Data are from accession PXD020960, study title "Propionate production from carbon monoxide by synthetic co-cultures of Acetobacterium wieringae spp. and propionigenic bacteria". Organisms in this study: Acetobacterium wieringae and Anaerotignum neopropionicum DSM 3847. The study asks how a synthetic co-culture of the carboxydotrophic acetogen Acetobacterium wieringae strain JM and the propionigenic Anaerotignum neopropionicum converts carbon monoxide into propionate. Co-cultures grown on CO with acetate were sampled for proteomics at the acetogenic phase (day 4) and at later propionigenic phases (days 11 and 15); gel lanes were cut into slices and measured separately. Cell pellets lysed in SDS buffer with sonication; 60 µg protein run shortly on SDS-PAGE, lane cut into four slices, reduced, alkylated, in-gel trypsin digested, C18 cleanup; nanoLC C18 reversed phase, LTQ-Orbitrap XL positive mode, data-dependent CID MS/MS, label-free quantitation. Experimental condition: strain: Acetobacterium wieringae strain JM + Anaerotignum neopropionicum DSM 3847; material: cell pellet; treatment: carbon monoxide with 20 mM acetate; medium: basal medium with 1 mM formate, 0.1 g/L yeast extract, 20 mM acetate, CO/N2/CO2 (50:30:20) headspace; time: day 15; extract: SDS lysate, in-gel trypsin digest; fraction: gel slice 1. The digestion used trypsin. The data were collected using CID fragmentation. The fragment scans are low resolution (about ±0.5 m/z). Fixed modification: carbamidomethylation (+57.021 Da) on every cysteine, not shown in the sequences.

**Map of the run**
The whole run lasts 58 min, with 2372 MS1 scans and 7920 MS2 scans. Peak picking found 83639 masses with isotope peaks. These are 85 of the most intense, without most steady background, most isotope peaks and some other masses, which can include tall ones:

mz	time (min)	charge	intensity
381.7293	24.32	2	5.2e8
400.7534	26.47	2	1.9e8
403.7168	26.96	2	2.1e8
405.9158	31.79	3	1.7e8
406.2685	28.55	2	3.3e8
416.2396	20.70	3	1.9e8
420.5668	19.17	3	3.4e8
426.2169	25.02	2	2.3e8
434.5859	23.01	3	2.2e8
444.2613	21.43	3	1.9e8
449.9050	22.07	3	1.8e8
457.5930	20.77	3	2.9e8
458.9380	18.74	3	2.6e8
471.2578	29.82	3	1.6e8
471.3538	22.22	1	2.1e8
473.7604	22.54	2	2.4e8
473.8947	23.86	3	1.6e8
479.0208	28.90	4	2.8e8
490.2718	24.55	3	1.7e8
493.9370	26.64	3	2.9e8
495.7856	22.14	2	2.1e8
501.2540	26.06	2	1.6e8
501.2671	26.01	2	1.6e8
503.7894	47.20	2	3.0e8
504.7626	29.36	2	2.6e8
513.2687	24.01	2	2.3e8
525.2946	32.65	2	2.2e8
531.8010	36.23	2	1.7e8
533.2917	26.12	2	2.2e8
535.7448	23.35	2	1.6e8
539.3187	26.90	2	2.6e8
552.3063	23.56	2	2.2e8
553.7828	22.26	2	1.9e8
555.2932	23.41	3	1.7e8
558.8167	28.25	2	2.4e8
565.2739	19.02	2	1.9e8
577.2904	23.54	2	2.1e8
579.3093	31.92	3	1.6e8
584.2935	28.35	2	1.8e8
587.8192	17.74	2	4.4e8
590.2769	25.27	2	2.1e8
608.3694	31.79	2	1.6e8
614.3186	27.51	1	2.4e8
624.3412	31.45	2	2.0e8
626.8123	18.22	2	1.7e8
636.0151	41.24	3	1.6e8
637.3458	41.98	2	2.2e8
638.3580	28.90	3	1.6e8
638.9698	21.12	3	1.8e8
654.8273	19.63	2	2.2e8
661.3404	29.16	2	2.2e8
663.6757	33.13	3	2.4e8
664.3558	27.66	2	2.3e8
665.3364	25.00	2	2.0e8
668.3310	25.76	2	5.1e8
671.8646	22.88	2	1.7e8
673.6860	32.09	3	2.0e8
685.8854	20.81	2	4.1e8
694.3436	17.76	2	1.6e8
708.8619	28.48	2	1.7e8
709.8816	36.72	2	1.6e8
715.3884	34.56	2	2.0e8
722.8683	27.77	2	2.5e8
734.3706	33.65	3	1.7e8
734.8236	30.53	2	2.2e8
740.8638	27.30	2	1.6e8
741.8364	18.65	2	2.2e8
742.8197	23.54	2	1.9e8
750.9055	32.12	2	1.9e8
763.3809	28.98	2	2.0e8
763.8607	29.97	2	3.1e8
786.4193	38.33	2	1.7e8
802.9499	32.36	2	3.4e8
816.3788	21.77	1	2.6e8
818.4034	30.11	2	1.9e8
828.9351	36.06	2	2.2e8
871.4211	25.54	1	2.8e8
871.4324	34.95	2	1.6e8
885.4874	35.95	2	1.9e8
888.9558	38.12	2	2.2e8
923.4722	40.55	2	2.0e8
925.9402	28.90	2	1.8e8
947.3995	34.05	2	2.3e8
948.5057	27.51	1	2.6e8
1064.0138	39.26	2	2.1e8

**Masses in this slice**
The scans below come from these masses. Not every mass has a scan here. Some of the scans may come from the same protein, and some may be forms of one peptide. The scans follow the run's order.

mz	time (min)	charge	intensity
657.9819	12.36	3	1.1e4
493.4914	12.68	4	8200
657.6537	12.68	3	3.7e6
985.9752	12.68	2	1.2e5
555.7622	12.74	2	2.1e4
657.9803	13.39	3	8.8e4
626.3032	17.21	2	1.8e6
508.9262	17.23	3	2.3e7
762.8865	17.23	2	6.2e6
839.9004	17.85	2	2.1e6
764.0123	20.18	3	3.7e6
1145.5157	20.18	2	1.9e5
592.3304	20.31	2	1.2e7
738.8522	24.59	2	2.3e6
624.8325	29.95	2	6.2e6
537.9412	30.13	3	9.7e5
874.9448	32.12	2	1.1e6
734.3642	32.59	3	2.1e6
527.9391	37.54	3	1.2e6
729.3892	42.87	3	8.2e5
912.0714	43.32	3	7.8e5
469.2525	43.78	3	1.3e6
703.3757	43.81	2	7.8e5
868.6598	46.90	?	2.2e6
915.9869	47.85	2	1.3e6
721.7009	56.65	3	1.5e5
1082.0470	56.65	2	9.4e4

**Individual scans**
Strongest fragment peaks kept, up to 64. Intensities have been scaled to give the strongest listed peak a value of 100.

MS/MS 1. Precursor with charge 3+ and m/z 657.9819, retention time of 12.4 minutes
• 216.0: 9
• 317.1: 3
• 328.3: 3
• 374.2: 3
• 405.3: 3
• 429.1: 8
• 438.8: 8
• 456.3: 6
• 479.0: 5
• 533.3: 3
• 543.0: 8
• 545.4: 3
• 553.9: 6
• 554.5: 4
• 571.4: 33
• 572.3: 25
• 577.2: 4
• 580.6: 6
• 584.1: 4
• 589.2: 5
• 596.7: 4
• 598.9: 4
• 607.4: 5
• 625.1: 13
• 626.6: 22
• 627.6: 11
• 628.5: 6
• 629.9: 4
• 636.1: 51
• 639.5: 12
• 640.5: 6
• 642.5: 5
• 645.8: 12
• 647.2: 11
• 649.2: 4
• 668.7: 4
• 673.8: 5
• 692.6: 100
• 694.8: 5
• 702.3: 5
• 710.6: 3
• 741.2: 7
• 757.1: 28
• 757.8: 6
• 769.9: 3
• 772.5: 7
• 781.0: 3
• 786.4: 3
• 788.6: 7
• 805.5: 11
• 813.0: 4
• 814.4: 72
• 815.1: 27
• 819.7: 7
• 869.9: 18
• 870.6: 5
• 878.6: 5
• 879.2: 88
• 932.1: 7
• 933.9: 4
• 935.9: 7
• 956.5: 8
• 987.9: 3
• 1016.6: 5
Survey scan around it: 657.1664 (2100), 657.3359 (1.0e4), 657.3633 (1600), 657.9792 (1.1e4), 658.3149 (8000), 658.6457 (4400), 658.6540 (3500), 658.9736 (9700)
Identified fragments:
y8	772.5
y10 +PS	956.5
y11++ +K	543.0
y12++ +G	571.4
y13++ +E	636.1
y14++ +I	692.6
y16++ +N(+0.98)E	814.4
y17++ +E	879.2
b2 +TN	216.0
b5 +EN(+0.98)E	589.2
b6 +I	702.3
b9 +EGK	1016.6
y16-H2O++	805.5
y17-H2O++	869.9
a3	317.1
y15++ or b15++	757.1
Proposed peptide: TNEN(+0.98)EIEGKPSGPASAQNK - fairly confident, 90%
Protein: Protein translocase subunit SecA (secA, A0A5D0WNY4, Acetobacterium wieringae)

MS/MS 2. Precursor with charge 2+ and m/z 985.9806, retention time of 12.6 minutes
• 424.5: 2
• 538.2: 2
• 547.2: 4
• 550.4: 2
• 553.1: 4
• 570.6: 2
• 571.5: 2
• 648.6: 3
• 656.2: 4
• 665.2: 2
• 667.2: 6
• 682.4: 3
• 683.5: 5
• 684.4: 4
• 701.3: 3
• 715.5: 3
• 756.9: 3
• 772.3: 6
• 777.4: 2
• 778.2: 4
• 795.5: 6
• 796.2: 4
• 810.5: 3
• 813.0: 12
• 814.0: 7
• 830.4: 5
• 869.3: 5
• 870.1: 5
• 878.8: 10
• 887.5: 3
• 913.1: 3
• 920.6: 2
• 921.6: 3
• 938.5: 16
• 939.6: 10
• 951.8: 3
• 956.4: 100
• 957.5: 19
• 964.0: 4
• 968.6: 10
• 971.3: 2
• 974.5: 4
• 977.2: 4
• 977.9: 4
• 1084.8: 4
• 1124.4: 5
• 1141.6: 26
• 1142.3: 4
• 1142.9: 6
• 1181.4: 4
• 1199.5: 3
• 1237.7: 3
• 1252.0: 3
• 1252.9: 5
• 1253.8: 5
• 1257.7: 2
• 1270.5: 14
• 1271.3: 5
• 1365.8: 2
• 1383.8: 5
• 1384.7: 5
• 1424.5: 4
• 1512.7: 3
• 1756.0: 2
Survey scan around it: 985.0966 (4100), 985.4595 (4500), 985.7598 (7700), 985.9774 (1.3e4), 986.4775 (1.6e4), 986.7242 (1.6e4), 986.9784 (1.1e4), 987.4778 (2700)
Against scan 1, the neutral mass is about 0.98 Da lighter. Shared peaks include scan 1's y8, y10 and y17++.
Identified fragments:
y5	547.2
y7 +PA	715.5
y8 +G	772.3
y10 +PS	956.4
y12 +GK	1141.6
y13 +E	1270.5
y14 +I	1383.8
y15 +E	1512.7
y17 +EN	1756.0
y17++	878.8
b6	701.3
b7 +E	830.4
b8 +G	887.5
b11 +KPS	1199.5
b14 +GPA	1424.5
y10-H2O	938.5
y12-NH3	1124.4
y14-H2O	1365.8
b7-NH3	813.0
b8-H2O	869.3
b11-H2O	1181.4
y10-H2O iso1	939.6
y10 iso1	957.5
y13 iso1	1271.3
y14 iso1	1384.7
Proposed peptide: TNENEIEGKPSGPASAQNK - confident, 99%
Protein: Protein translocase subunit SecA (secA, A0A5D0WNY4, Acetobacterium wieringae)

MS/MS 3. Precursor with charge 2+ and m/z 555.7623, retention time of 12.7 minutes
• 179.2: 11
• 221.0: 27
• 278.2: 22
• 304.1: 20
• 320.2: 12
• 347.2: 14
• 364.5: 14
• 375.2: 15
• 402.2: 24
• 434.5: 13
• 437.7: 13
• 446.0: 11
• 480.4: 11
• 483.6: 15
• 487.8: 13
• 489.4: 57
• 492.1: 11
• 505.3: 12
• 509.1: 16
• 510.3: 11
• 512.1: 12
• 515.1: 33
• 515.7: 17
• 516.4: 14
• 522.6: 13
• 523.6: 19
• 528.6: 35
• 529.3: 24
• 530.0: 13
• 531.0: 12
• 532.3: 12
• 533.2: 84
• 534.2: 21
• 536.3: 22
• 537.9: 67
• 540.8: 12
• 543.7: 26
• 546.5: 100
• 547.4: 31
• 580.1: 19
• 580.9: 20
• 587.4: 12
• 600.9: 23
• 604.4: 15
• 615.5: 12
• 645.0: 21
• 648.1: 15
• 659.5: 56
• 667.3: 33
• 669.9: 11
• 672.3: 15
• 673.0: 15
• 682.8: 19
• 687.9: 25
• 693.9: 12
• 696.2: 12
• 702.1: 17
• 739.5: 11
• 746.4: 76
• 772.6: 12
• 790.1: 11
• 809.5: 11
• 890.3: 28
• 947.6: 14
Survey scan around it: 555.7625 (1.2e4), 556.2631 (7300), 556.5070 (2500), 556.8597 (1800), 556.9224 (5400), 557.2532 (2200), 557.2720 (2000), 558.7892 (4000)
Identified fragments:
y2 +ER	304.1
y3 +A	375.2
y4 +N	489.4
y6 +VA	659.5
y7 +S	746.4
y9 +GS	890.3
y10 +G	947.6
b2 +YG	221.0
b3 +G	278.2
b4-H2O	347.2
b6-H2O	533.2
precursor-H2O++	546.5
b6-H2O iso1	534.2
Proposed peptide: YGGSSVANAER - confident, 99%
Protein: Aspartokinase (lysC, A0A136WBQ0, Anaerotignum neopropionicum)

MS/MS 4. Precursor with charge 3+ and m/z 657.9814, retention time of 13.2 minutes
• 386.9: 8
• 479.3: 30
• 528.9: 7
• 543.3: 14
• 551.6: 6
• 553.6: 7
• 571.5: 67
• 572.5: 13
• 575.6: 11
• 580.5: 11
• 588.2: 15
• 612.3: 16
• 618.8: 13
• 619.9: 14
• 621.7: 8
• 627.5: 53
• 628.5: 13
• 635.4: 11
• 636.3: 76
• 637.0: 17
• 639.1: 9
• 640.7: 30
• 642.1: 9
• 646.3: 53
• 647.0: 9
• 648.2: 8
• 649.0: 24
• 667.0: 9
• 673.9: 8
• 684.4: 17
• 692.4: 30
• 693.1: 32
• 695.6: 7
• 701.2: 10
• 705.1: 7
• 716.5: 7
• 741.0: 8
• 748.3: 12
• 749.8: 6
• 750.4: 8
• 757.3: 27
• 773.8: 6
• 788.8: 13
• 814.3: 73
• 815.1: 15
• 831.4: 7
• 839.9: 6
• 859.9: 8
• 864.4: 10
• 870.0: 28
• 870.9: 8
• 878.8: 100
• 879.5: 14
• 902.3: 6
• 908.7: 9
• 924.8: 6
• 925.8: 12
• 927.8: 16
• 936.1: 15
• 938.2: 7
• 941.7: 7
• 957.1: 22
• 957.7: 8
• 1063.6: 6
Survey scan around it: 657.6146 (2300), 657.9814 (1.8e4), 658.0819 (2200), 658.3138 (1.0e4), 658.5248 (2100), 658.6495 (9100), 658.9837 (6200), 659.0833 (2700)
Same precursor as scan 1. A modification may sit on another residue here, which would move the fragments between the two sites. The peaks in common include scan 1's y12++, y13++, y14++, y16++ and y17++.
Identified fragments:
y7	716.5
y10++ +PSG	479.3
y12++ +GK	571.5
y13++ +E	636.3
y14++ +I	693.1
y15++ +E	757.3
y16++ +N	814.3
y17++ +E	878.8
y18++ +N	936.1
b5	588.2
b6 +I	701.2
y13-H2O++	627.5
y11++ or y16+++	543.3
Proposed peptide: TNENEIEGKPSGPASAQN(+0.98)K - leaning, 80%; TNENEIEGKPSGPASAQ(+0.98)NK - doubtful, 15%
Protein: Protein translocase subunit SecA (secA, A0A5D0WNY4, Acetobacterium wieringae)

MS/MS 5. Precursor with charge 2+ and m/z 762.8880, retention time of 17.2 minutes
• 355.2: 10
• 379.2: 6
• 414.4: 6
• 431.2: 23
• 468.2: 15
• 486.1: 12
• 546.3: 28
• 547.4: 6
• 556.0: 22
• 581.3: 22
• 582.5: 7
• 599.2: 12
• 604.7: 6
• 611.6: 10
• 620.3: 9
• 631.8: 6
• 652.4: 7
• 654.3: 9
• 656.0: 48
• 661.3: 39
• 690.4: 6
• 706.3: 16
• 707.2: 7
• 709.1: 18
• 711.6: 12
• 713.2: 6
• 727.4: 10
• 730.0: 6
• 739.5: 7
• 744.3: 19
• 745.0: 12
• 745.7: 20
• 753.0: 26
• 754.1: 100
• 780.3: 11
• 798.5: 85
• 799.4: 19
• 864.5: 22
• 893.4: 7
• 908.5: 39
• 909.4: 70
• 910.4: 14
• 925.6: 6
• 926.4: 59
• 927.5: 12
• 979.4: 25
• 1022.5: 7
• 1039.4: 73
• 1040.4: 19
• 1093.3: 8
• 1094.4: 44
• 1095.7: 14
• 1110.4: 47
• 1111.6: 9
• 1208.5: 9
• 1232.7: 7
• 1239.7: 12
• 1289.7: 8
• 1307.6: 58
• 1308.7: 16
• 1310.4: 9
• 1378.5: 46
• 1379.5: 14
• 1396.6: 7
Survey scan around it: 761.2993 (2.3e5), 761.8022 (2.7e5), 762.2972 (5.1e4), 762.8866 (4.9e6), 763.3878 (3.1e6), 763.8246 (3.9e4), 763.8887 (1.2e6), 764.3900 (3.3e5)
Identified fragments:
y4	431.2
y5 +D	546.3
y6 +D	661.3
y7 +H	798.5
y8 +Q	926.4
y9 +I	1039.4
y10 +A	1110.4
y10++	556.0
y11++ +E	620.3
y12++ +A	656.0
y13++ +T	706.3
b5	486.1
b6 +I	599.2
b7 +Q	727.4
b8 +H	864.5
b9 +D	979.4
b10 +D	1094.4
b11 +N	1208.5
b11++	604.7
b12 +V	1307.6
b12++	654.3
b13 +A	1378.5
y7-H2O	780.3
y9-NH3	1022.5
b5-H2O	468.2
b6-H2O	581.3
precursor-H2O++	754.1
y5 iso1	547.4
y7 iso1	799.4
y8 iso1	927.5
y9 iso1	1040.4
y10 iso1	1111.6
b12 iso1	1308.7
b13 iso1	1379.5
Proposed peptide: LTAEAIQHDDNVAK - confident, 99%
Protein: Aspartokinase (lysC, A0A136WBQ0, Anaerotignum neopropionicum)

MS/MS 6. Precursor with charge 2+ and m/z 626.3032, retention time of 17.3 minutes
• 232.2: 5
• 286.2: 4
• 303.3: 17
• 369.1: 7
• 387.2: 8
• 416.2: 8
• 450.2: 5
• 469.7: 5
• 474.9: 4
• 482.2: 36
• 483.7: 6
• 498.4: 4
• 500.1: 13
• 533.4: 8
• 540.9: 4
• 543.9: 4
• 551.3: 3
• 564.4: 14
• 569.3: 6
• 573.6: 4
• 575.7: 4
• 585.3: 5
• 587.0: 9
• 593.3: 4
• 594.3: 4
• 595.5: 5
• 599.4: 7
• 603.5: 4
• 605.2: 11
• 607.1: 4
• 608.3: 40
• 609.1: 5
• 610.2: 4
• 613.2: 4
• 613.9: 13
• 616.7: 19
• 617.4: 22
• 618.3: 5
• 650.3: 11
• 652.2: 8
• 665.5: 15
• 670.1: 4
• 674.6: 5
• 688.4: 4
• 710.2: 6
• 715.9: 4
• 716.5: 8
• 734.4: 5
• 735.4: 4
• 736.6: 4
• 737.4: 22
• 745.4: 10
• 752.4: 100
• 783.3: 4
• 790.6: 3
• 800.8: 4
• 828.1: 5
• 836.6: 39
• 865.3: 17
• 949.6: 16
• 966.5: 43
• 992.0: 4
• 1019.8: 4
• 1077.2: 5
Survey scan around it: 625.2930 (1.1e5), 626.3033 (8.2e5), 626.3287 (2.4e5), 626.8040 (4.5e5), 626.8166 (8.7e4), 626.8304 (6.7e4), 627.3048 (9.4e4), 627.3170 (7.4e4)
Identified fragments:
y2 +GR	232.2
y3 +A	303.3
y4 +M(+15.99)	450.2
y5 +N	564.4
y6 +T	665.5
y7 +S	752.4
y8 +I	865.3
y9 +T	966.5
y10++ +V	533.4
b4	387.2
b5 +I	500.1
b7 +ST	688.4
b9 +NM(+15.99)	949.6
y7-H2O	734.4
b4-H2O	369.1
b5-H2O	482.2
precursor-H2O++	617.4
Proposed peptide: DAVTISTNM(+15.99)AGR - confident, 99%
Protein: Protein translocase subunit SecA (secA, A0A5D0WNY4, Acetobacterium wieringae)

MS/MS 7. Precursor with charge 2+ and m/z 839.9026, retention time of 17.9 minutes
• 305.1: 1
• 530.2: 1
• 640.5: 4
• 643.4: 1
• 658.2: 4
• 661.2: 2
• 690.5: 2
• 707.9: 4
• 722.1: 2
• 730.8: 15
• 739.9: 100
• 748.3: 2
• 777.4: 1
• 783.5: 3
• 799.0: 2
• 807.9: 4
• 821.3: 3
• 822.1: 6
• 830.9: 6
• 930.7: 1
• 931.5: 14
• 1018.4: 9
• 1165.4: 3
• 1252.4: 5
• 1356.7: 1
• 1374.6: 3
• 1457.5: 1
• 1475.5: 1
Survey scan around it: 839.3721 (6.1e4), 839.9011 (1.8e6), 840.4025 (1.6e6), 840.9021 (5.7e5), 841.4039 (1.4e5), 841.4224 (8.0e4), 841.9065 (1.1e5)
Identified fragments:
y3 +TGK	305.1
y8	777.4
y10 +PG	931.5
y11 +S	1018.4
y12 +M(+15.99)	1165.4
y15++ +PES	739.9
y16++ +S	783.5
b6	661.2
b7 +S	748.3
b14	1374.6
y15-H2O++	730.8
b14-H2O	1356.7
b15-H2O	1457.5
precursor-H2O++	830.9
Proposed peptide: LSPESM(+15.99)SPGSSANLTGK - confident, 99%
Protein: CARDB domain-containing protein (CLNEO_19420, A0A136WDD5, Anaerotignum neopropionicum)

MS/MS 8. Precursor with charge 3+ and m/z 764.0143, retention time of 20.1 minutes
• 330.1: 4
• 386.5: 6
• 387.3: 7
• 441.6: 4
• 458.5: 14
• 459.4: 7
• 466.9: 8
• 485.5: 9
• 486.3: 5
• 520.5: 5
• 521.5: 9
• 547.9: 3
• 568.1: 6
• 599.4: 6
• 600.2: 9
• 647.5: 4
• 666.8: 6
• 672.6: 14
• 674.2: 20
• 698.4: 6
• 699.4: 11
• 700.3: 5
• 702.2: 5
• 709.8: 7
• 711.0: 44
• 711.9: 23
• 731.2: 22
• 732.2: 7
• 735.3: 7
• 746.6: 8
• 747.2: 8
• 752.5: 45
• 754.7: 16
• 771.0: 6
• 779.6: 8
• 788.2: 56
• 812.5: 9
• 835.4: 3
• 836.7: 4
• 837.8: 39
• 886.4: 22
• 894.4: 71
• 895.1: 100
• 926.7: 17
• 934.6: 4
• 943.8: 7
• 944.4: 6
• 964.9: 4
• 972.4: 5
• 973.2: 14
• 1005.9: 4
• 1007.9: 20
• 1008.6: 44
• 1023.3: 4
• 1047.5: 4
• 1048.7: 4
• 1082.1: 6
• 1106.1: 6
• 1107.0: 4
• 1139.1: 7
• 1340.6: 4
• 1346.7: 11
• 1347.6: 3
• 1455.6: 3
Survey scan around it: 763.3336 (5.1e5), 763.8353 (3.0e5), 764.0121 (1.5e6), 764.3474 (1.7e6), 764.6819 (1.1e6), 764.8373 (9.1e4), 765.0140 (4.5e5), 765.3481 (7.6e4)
Identified fragments:
y6	702.2
y8++ +DD	466.9
y9 +D	1047.5
y12 +PDS	1346.7
y12++	674.2
y13++ +N	731.2
y14++ +N	788.2
y15++ +V	837.8
y16++ +N	894.4
y18++ +GV	972.4
y19++ +A	1007.9
y19+++	672.6
b9	944.4
b10++ +P	521.5
b3-NH3	330.1
b4-NH3	387.3
b6-H2O	599.4
b6-NH3	600.2
b7-H2O	698.4
b7-NH3	699.4
b8-H2O	812.5
b13-H2O	1340.6
b14-H2O	1455.6
b7-NH3 iso1	700.3
y12 iso1	1347.6
Proposed peptide: QFAGVNVNNPDSDDDNESKPK - confident, 99%
Protein: CARDB domain-containing protein (CLNEO_19420, A0A136WDD5, Anaerotignum neopropionicum)

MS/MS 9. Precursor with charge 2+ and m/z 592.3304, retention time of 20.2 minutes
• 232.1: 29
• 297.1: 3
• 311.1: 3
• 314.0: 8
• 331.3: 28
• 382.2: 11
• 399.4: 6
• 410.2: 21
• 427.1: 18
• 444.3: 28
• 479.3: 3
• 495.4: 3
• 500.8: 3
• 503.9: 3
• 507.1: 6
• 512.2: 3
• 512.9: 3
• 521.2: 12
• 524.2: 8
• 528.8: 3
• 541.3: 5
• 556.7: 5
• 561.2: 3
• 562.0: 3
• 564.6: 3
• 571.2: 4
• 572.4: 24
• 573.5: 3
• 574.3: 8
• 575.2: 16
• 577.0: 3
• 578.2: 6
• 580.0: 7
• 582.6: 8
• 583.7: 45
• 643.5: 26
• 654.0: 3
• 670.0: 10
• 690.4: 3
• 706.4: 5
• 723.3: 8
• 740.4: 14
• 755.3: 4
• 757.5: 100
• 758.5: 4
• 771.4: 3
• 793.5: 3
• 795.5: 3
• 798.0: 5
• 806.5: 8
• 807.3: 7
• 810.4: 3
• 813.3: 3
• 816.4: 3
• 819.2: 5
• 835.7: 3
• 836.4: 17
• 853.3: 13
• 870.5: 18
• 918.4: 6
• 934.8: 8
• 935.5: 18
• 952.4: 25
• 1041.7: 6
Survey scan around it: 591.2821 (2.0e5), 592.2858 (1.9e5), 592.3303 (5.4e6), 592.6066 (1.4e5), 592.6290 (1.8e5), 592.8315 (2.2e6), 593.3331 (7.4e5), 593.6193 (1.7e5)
Identified fragments: nothing assigned
Proposed peptide: unknown

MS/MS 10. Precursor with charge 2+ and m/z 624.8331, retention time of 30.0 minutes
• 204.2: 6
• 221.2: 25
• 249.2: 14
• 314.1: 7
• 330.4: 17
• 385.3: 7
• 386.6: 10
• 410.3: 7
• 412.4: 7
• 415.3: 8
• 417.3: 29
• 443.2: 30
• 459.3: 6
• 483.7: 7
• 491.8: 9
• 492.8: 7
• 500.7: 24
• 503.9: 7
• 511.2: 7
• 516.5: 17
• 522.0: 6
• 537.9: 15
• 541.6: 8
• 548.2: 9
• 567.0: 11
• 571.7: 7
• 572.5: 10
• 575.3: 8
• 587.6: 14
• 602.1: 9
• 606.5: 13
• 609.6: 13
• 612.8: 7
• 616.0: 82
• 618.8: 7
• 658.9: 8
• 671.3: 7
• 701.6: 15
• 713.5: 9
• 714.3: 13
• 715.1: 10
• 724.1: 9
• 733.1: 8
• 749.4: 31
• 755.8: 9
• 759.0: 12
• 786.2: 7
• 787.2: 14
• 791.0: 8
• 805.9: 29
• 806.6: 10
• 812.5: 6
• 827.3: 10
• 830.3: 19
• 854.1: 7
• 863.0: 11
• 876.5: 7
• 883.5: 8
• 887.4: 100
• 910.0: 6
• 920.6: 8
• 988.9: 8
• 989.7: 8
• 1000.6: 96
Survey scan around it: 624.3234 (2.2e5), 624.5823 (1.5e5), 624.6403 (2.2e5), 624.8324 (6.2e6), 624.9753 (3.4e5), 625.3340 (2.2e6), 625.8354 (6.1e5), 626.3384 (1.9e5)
Identified fragments:
y3 +LER	417.3
y4 +V	516.5
y5 +A	587.6
y6 +N	701.6
y7 +E	830.3
y8 +G	887.4
y9 +I	1000.6
b2 +TF	249.2
b5 +IGE	548.2
y7-H2O	812.5
a2	221.2
precursor-H2O++	616.0
Proposed peptide: TFIGENAVLER - confident, 99%
Protein: Glucose-1-phosphate adenylyltransferase (glgC_1, A0A136WBF5, Anaerotignum neopropionicum)

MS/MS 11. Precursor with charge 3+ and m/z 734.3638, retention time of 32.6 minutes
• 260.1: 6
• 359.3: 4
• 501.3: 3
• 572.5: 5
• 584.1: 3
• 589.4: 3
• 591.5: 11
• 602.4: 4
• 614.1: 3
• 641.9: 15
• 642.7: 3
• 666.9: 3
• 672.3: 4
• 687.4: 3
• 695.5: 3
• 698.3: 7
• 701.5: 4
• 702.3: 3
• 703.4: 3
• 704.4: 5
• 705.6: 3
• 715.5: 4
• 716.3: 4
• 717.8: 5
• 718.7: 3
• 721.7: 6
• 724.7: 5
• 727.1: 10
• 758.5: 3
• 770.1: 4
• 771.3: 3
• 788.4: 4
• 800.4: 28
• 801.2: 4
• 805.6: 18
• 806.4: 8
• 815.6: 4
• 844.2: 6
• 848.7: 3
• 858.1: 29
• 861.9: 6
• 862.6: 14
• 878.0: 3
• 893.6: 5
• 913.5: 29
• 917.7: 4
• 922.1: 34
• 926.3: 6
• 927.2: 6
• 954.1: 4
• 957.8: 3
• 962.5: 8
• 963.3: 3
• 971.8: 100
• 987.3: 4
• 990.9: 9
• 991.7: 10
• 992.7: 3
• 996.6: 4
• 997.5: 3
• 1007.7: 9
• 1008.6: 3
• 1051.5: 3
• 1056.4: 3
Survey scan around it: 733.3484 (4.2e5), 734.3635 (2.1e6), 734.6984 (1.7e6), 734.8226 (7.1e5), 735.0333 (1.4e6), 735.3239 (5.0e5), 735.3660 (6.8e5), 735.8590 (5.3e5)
Identified fragments:
y7	687.4
y8 +A	758.5
y10 +TH	996.6
y12++ +GQ	591.5
y13++ +T	641.9
y15++ +GL	727.1
y16++ +F	800.4
y17++ +D	858.1
y18++ +Q	922.1
y19++ +V	971.8
y20++ +C	1051.5
b2 +VC	260.1
b3 +V	359.3
b5 +QD	602.4
b7-H2O	788.4
y10 iso1	997.5
Proposed peptide: VCVQDFGLTGQTHADGLAVGR - confident, 99%
Protein: Probable D-serine dehydratase (dsdA, A0A136WD75, Anaerotignum neopropionicum)

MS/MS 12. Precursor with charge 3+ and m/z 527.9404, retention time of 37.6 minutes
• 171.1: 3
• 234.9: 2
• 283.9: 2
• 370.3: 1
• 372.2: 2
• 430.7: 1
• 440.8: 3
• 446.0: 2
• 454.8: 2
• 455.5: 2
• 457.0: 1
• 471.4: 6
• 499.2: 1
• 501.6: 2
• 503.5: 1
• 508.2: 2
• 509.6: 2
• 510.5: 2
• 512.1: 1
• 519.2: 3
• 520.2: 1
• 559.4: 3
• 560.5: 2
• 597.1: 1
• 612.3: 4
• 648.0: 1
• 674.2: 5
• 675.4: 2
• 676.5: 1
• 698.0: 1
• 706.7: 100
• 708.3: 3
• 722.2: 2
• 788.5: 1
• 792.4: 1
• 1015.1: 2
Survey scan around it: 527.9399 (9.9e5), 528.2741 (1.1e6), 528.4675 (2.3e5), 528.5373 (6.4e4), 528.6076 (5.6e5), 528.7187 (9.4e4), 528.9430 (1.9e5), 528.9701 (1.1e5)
Identified fragments:
y5	559.4
y6 +D	674.2
y9++ +PGW	508.2
y12++ +PHY	706.7
y12+++	471.4
b2 +GI	171.1
y6 iso1	675.4
Proposed peptide: GIPHYPGWDLDAIK - fairly confident, 90%
Protein: Kynurenine formamidase (kynB_2, A0A136WCL2, Anaerotignum neopropionicum)

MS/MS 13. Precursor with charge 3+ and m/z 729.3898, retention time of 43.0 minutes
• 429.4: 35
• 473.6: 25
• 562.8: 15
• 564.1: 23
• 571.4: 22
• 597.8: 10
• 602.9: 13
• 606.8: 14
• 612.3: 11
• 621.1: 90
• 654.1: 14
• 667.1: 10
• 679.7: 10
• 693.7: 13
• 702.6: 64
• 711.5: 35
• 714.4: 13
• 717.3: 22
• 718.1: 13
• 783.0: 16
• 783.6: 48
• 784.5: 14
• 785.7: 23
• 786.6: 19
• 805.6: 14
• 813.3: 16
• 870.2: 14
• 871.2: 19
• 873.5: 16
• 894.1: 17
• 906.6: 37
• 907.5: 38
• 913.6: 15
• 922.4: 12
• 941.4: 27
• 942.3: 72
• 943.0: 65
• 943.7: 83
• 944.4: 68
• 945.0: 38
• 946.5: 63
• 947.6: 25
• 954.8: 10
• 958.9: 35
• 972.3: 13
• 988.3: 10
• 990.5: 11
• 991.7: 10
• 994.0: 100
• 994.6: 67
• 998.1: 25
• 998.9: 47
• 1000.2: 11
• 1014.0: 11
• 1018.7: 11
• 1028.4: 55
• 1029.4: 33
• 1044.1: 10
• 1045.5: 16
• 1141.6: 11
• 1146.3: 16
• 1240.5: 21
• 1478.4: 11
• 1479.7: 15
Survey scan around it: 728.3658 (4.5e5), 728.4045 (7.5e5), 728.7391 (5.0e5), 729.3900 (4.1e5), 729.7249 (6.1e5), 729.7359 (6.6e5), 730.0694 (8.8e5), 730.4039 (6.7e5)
Identified fragments:
y7	783.6
y8 +Y	946.5
y9 +V	1045.5
y15++	894.1
y16++ +E	958.9
y17++ +A	994.0
b10	1141.6
b10++	571.4
b11 +V	1240.5
b11++	621.1
b12++ +Y	702.6
b16++	906.6
y7 iso1	784.5
y8 iso1	947.6
Proposed peptide: AQAEIRPDEMVYPLVVIDK - fairly confident, 90%
Protein: Kynurenine formamidase (kynB_2, A0A136WCL2, Anaerotignum neopropionicum)

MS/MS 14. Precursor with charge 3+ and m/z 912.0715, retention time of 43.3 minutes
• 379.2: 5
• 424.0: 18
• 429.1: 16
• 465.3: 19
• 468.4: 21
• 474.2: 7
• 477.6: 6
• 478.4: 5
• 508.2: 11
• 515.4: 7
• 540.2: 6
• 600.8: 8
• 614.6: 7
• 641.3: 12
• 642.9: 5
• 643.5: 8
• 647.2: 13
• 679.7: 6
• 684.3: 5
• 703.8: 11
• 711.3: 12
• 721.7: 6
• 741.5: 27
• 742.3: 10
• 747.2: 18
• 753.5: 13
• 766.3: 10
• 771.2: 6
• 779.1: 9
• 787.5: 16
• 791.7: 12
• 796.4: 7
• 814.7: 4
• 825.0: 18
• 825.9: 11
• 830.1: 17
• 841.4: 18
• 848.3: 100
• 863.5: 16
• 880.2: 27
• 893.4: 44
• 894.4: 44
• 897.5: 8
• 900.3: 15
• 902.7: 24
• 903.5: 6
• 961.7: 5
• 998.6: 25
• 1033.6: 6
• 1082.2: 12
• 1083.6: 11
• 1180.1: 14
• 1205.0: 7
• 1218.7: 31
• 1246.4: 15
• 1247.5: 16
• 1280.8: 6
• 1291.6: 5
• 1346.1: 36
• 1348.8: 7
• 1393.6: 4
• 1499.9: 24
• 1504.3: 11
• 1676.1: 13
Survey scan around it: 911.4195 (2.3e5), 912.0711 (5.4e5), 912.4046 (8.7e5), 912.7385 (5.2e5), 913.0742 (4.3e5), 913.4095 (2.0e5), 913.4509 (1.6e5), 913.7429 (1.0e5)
Identified fragments: nothing assigned
Proposed peptide: no confident match

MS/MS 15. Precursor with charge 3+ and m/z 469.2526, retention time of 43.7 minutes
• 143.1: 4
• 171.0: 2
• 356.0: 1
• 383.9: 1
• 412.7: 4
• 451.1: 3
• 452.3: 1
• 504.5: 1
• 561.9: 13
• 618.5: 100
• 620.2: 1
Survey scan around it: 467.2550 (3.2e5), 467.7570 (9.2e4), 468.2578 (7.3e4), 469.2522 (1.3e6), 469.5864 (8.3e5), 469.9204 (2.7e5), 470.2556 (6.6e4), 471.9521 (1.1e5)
Identified fragments:
y9++	561.9
y10++ +L	618.5
y10+++	412.7
b2 +GI	171.0
a2	143.1
Proposed peptide: GILDQIFDSNRK - fairly confident, 90%
Protein: Protein translocase subunit SecA (secA, A0A5D0WNY4, Acetobacterium wieringae)

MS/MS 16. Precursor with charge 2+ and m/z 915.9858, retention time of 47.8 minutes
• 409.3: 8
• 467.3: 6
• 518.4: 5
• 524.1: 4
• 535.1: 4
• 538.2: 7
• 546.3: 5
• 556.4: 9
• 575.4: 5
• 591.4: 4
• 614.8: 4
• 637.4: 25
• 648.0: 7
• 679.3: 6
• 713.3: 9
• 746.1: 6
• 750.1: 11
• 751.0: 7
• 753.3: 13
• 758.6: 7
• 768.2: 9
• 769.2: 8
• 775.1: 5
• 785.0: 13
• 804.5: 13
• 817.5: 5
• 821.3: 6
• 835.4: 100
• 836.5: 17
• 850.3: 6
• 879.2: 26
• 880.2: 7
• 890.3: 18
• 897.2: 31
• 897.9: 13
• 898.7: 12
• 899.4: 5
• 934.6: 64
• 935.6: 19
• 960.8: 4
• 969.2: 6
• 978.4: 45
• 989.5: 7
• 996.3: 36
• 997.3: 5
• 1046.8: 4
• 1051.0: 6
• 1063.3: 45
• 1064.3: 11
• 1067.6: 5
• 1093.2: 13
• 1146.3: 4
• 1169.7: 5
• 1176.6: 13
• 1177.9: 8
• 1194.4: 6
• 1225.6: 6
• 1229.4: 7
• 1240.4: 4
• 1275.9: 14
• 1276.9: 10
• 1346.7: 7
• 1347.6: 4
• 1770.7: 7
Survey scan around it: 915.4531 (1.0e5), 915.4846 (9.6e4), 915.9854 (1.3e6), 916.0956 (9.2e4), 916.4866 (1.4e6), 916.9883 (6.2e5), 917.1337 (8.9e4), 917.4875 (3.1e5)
Identified fragments:
y5	591.4
y7 +PF	835.4
y8 +V	934.6
y9 +E	1063.3
y10 +L	1176.6
y11 +V	1275.9
y12 +A	1346.7
b7	556.4
b9 +VL	768.2
b10 +E	897.2
b11 +V	996.3
y7-H2O	817.5
b6-H2O	467.3
b7-H2O	538.2
b8-H2O	637.4
b11-H2O	978.4
y7 iso1	836.5
y8 iso1	935.6
b11 iso1	997.3
y9 iso1	1064.3
y11 iso1	1276.9
y12 iso1	1347.6
Proposed peptide: GAAATIAVLEVPFEEASR - fairly confident, 90%
Protein: Glucose-1-phosphate adenylyltransferase (glgC_1, A0A136WBF5, Anaerotignum neopropionicum)

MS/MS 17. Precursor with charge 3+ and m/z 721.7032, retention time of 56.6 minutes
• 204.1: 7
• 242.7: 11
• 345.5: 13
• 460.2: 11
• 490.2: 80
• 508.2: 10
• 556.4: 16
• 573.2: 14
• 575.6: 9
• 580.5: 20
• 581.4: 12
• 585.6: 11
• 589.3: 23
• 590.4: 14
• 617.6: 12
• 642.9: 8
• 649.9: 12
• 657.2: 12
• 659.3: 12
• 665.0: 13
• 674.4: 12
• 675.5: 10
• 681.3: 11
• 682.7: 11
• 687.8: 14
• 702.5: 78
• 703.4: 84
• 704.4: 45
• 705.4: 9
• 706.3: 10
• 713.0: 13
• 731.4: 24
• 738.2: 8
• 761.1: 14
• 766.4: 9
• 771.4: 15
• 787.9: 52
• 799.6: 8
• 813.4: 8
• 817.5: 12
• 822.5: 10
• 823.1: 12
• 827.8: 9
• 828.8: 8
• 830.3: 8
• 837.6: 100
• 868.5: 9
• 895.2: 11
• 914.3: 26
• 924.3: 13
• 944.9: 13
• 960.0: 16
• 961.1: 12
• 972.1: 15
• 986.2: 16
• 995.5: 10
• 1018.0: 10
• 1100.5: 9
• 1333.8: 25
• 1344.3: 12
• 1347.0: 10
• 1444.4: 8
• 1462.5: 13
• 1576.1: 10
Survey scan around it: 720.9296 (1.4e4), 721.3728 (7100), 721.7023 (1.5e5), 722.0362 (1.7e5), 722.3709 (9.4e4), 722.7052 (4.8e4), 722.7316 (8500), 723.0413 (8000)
Identified fragments:
y4	490.2
y5 +V	589.3
y6 +L	702.5
y15++	822.5
b7	817.5
b13++	731.4
b14++ +L	787.9
b15++ +V	837.6
b18++ +DEA	995.5
y12-H2O++	665.0
b18-H2O++	986.2
b16++ or y16-H2O++	895.2
Proposed peptide: ELNYAIIDEVDSVLVDEAR - fairly confident, 90%
Protein: Protein translocase subunit SecA (secA, A0A5D0WNY4, Acetobacterium wieringae)

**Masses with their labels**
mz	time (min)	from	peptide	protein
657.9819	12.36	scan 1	TNEN(+0.98)EIEGKPSGPASAQNK	secA
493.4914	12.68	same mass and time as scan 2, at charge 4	TNENEIEGKPSGPASAQNK	secA
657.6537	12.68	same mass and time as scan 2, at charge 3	TNENEIEGKPSGPASAQNK	secA
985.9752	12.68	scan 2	TNENEIEGKPSGPASAQNK	secA
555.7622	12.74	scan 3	YGGSSVANAER	lysC
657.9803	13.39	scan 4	TNENEIEGKPSGPASAQN(+0.98)K (site uncertain)	secA
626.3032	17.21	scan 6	DAVTISTNM(+15.99)AGR	secA
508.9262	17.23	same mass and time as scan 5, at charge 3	LTAEAIQHDDNVAK	lysC
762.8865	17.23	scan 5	LTAEAIQHDDNVAK	lysC
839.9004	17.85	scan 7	LSPESM(+15.99)SPGSSANLTGK	CARDB domain-containing protein (A0A136WDD5)
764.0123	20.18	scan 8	QFAGVNVNNPDSDDDNESKPK	CARDB domain-containing protein (A0A136WDD5)
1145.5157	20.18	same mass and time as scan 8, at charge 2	QFAGVNVNNPDSDDDNESKPK	CARDB domain-containing protein (A0A136WDD5)
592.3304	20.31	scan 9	not assigned	-
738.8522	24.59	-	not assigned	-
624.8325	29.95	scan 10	TFIGENAVLER	Glucose-1-phosphate adenylyltransferase (A0A136WBF5)
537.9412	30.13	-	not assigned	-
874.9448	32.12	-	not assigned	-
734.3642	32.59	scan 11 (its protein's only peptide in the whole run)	VCVQDFGLTGQTHADGLAVGR	dsdA (rests on one peptide)
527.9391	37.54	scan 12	GIPHYPGWDLDAIK	Kynurenine formamidase (A0A136WCL2)
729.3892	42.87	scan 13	AQAEIRPDEMVYPLVVIDK	Kynurenine formamidase (A0A136WCL2)
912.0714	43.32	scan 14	not assigned	-
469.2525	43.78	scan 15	GILDQIFDSNRK	secA
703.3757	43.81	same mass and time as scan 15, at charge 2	GILDQIFDSNRK	secA
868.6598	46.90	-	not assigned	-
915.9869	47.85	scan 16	GAAATIAVLEVPFEEASR	Glucose-1-phosphate adenylyltransferase (A0A136WBF5)
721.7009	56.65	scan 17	ELNYAIIDEVDSVLVDEAR	secA
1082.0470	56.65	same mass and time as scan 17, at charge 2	ELNYAIIDEVDSVLVDEAR	secA

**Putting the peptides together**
- Scans 1, 2, 4, 6, 15 and 17: 4 peptides of Protein translocase subunit SecA (secA, A0A5D0WNY4, Acetobacterium wieringae). These scans cover residues 2-13, 199-217, 476-487 and 797-815 of its 836 residues.
- Scans 3 and 5: 2 peptides of Aspartokinase (lysC, A0A136WBQ0, Anaerotignum neopropionicum). These scans cover residues 7-17 and 326-339 of its 408 residues.
- Scans 7 and 8: 2 peptides of CARDB domain-containing protein (CLNEO_19420, A0A136WDD5, Anaerotignum neopropionicum). These scans cover residues 162-178 and 378-398 of its 699 residues.
- Scans 10 and 16: 2 peptides of Glucose-1-phosphate adenylyltransferase (glgC_1, A0A136WBF5, Anaerotignum neopropionicum). These scans cover residues 147-164 and 334-344 of its 424 residues.
- Scans 12 and 13: 2 peptides of Kynurenine formamidase (kynB_2, A0A136WCL2, Anaerotignum neopropionicum). These scans cover residues 80-98 and 152-165 of its 250 residues.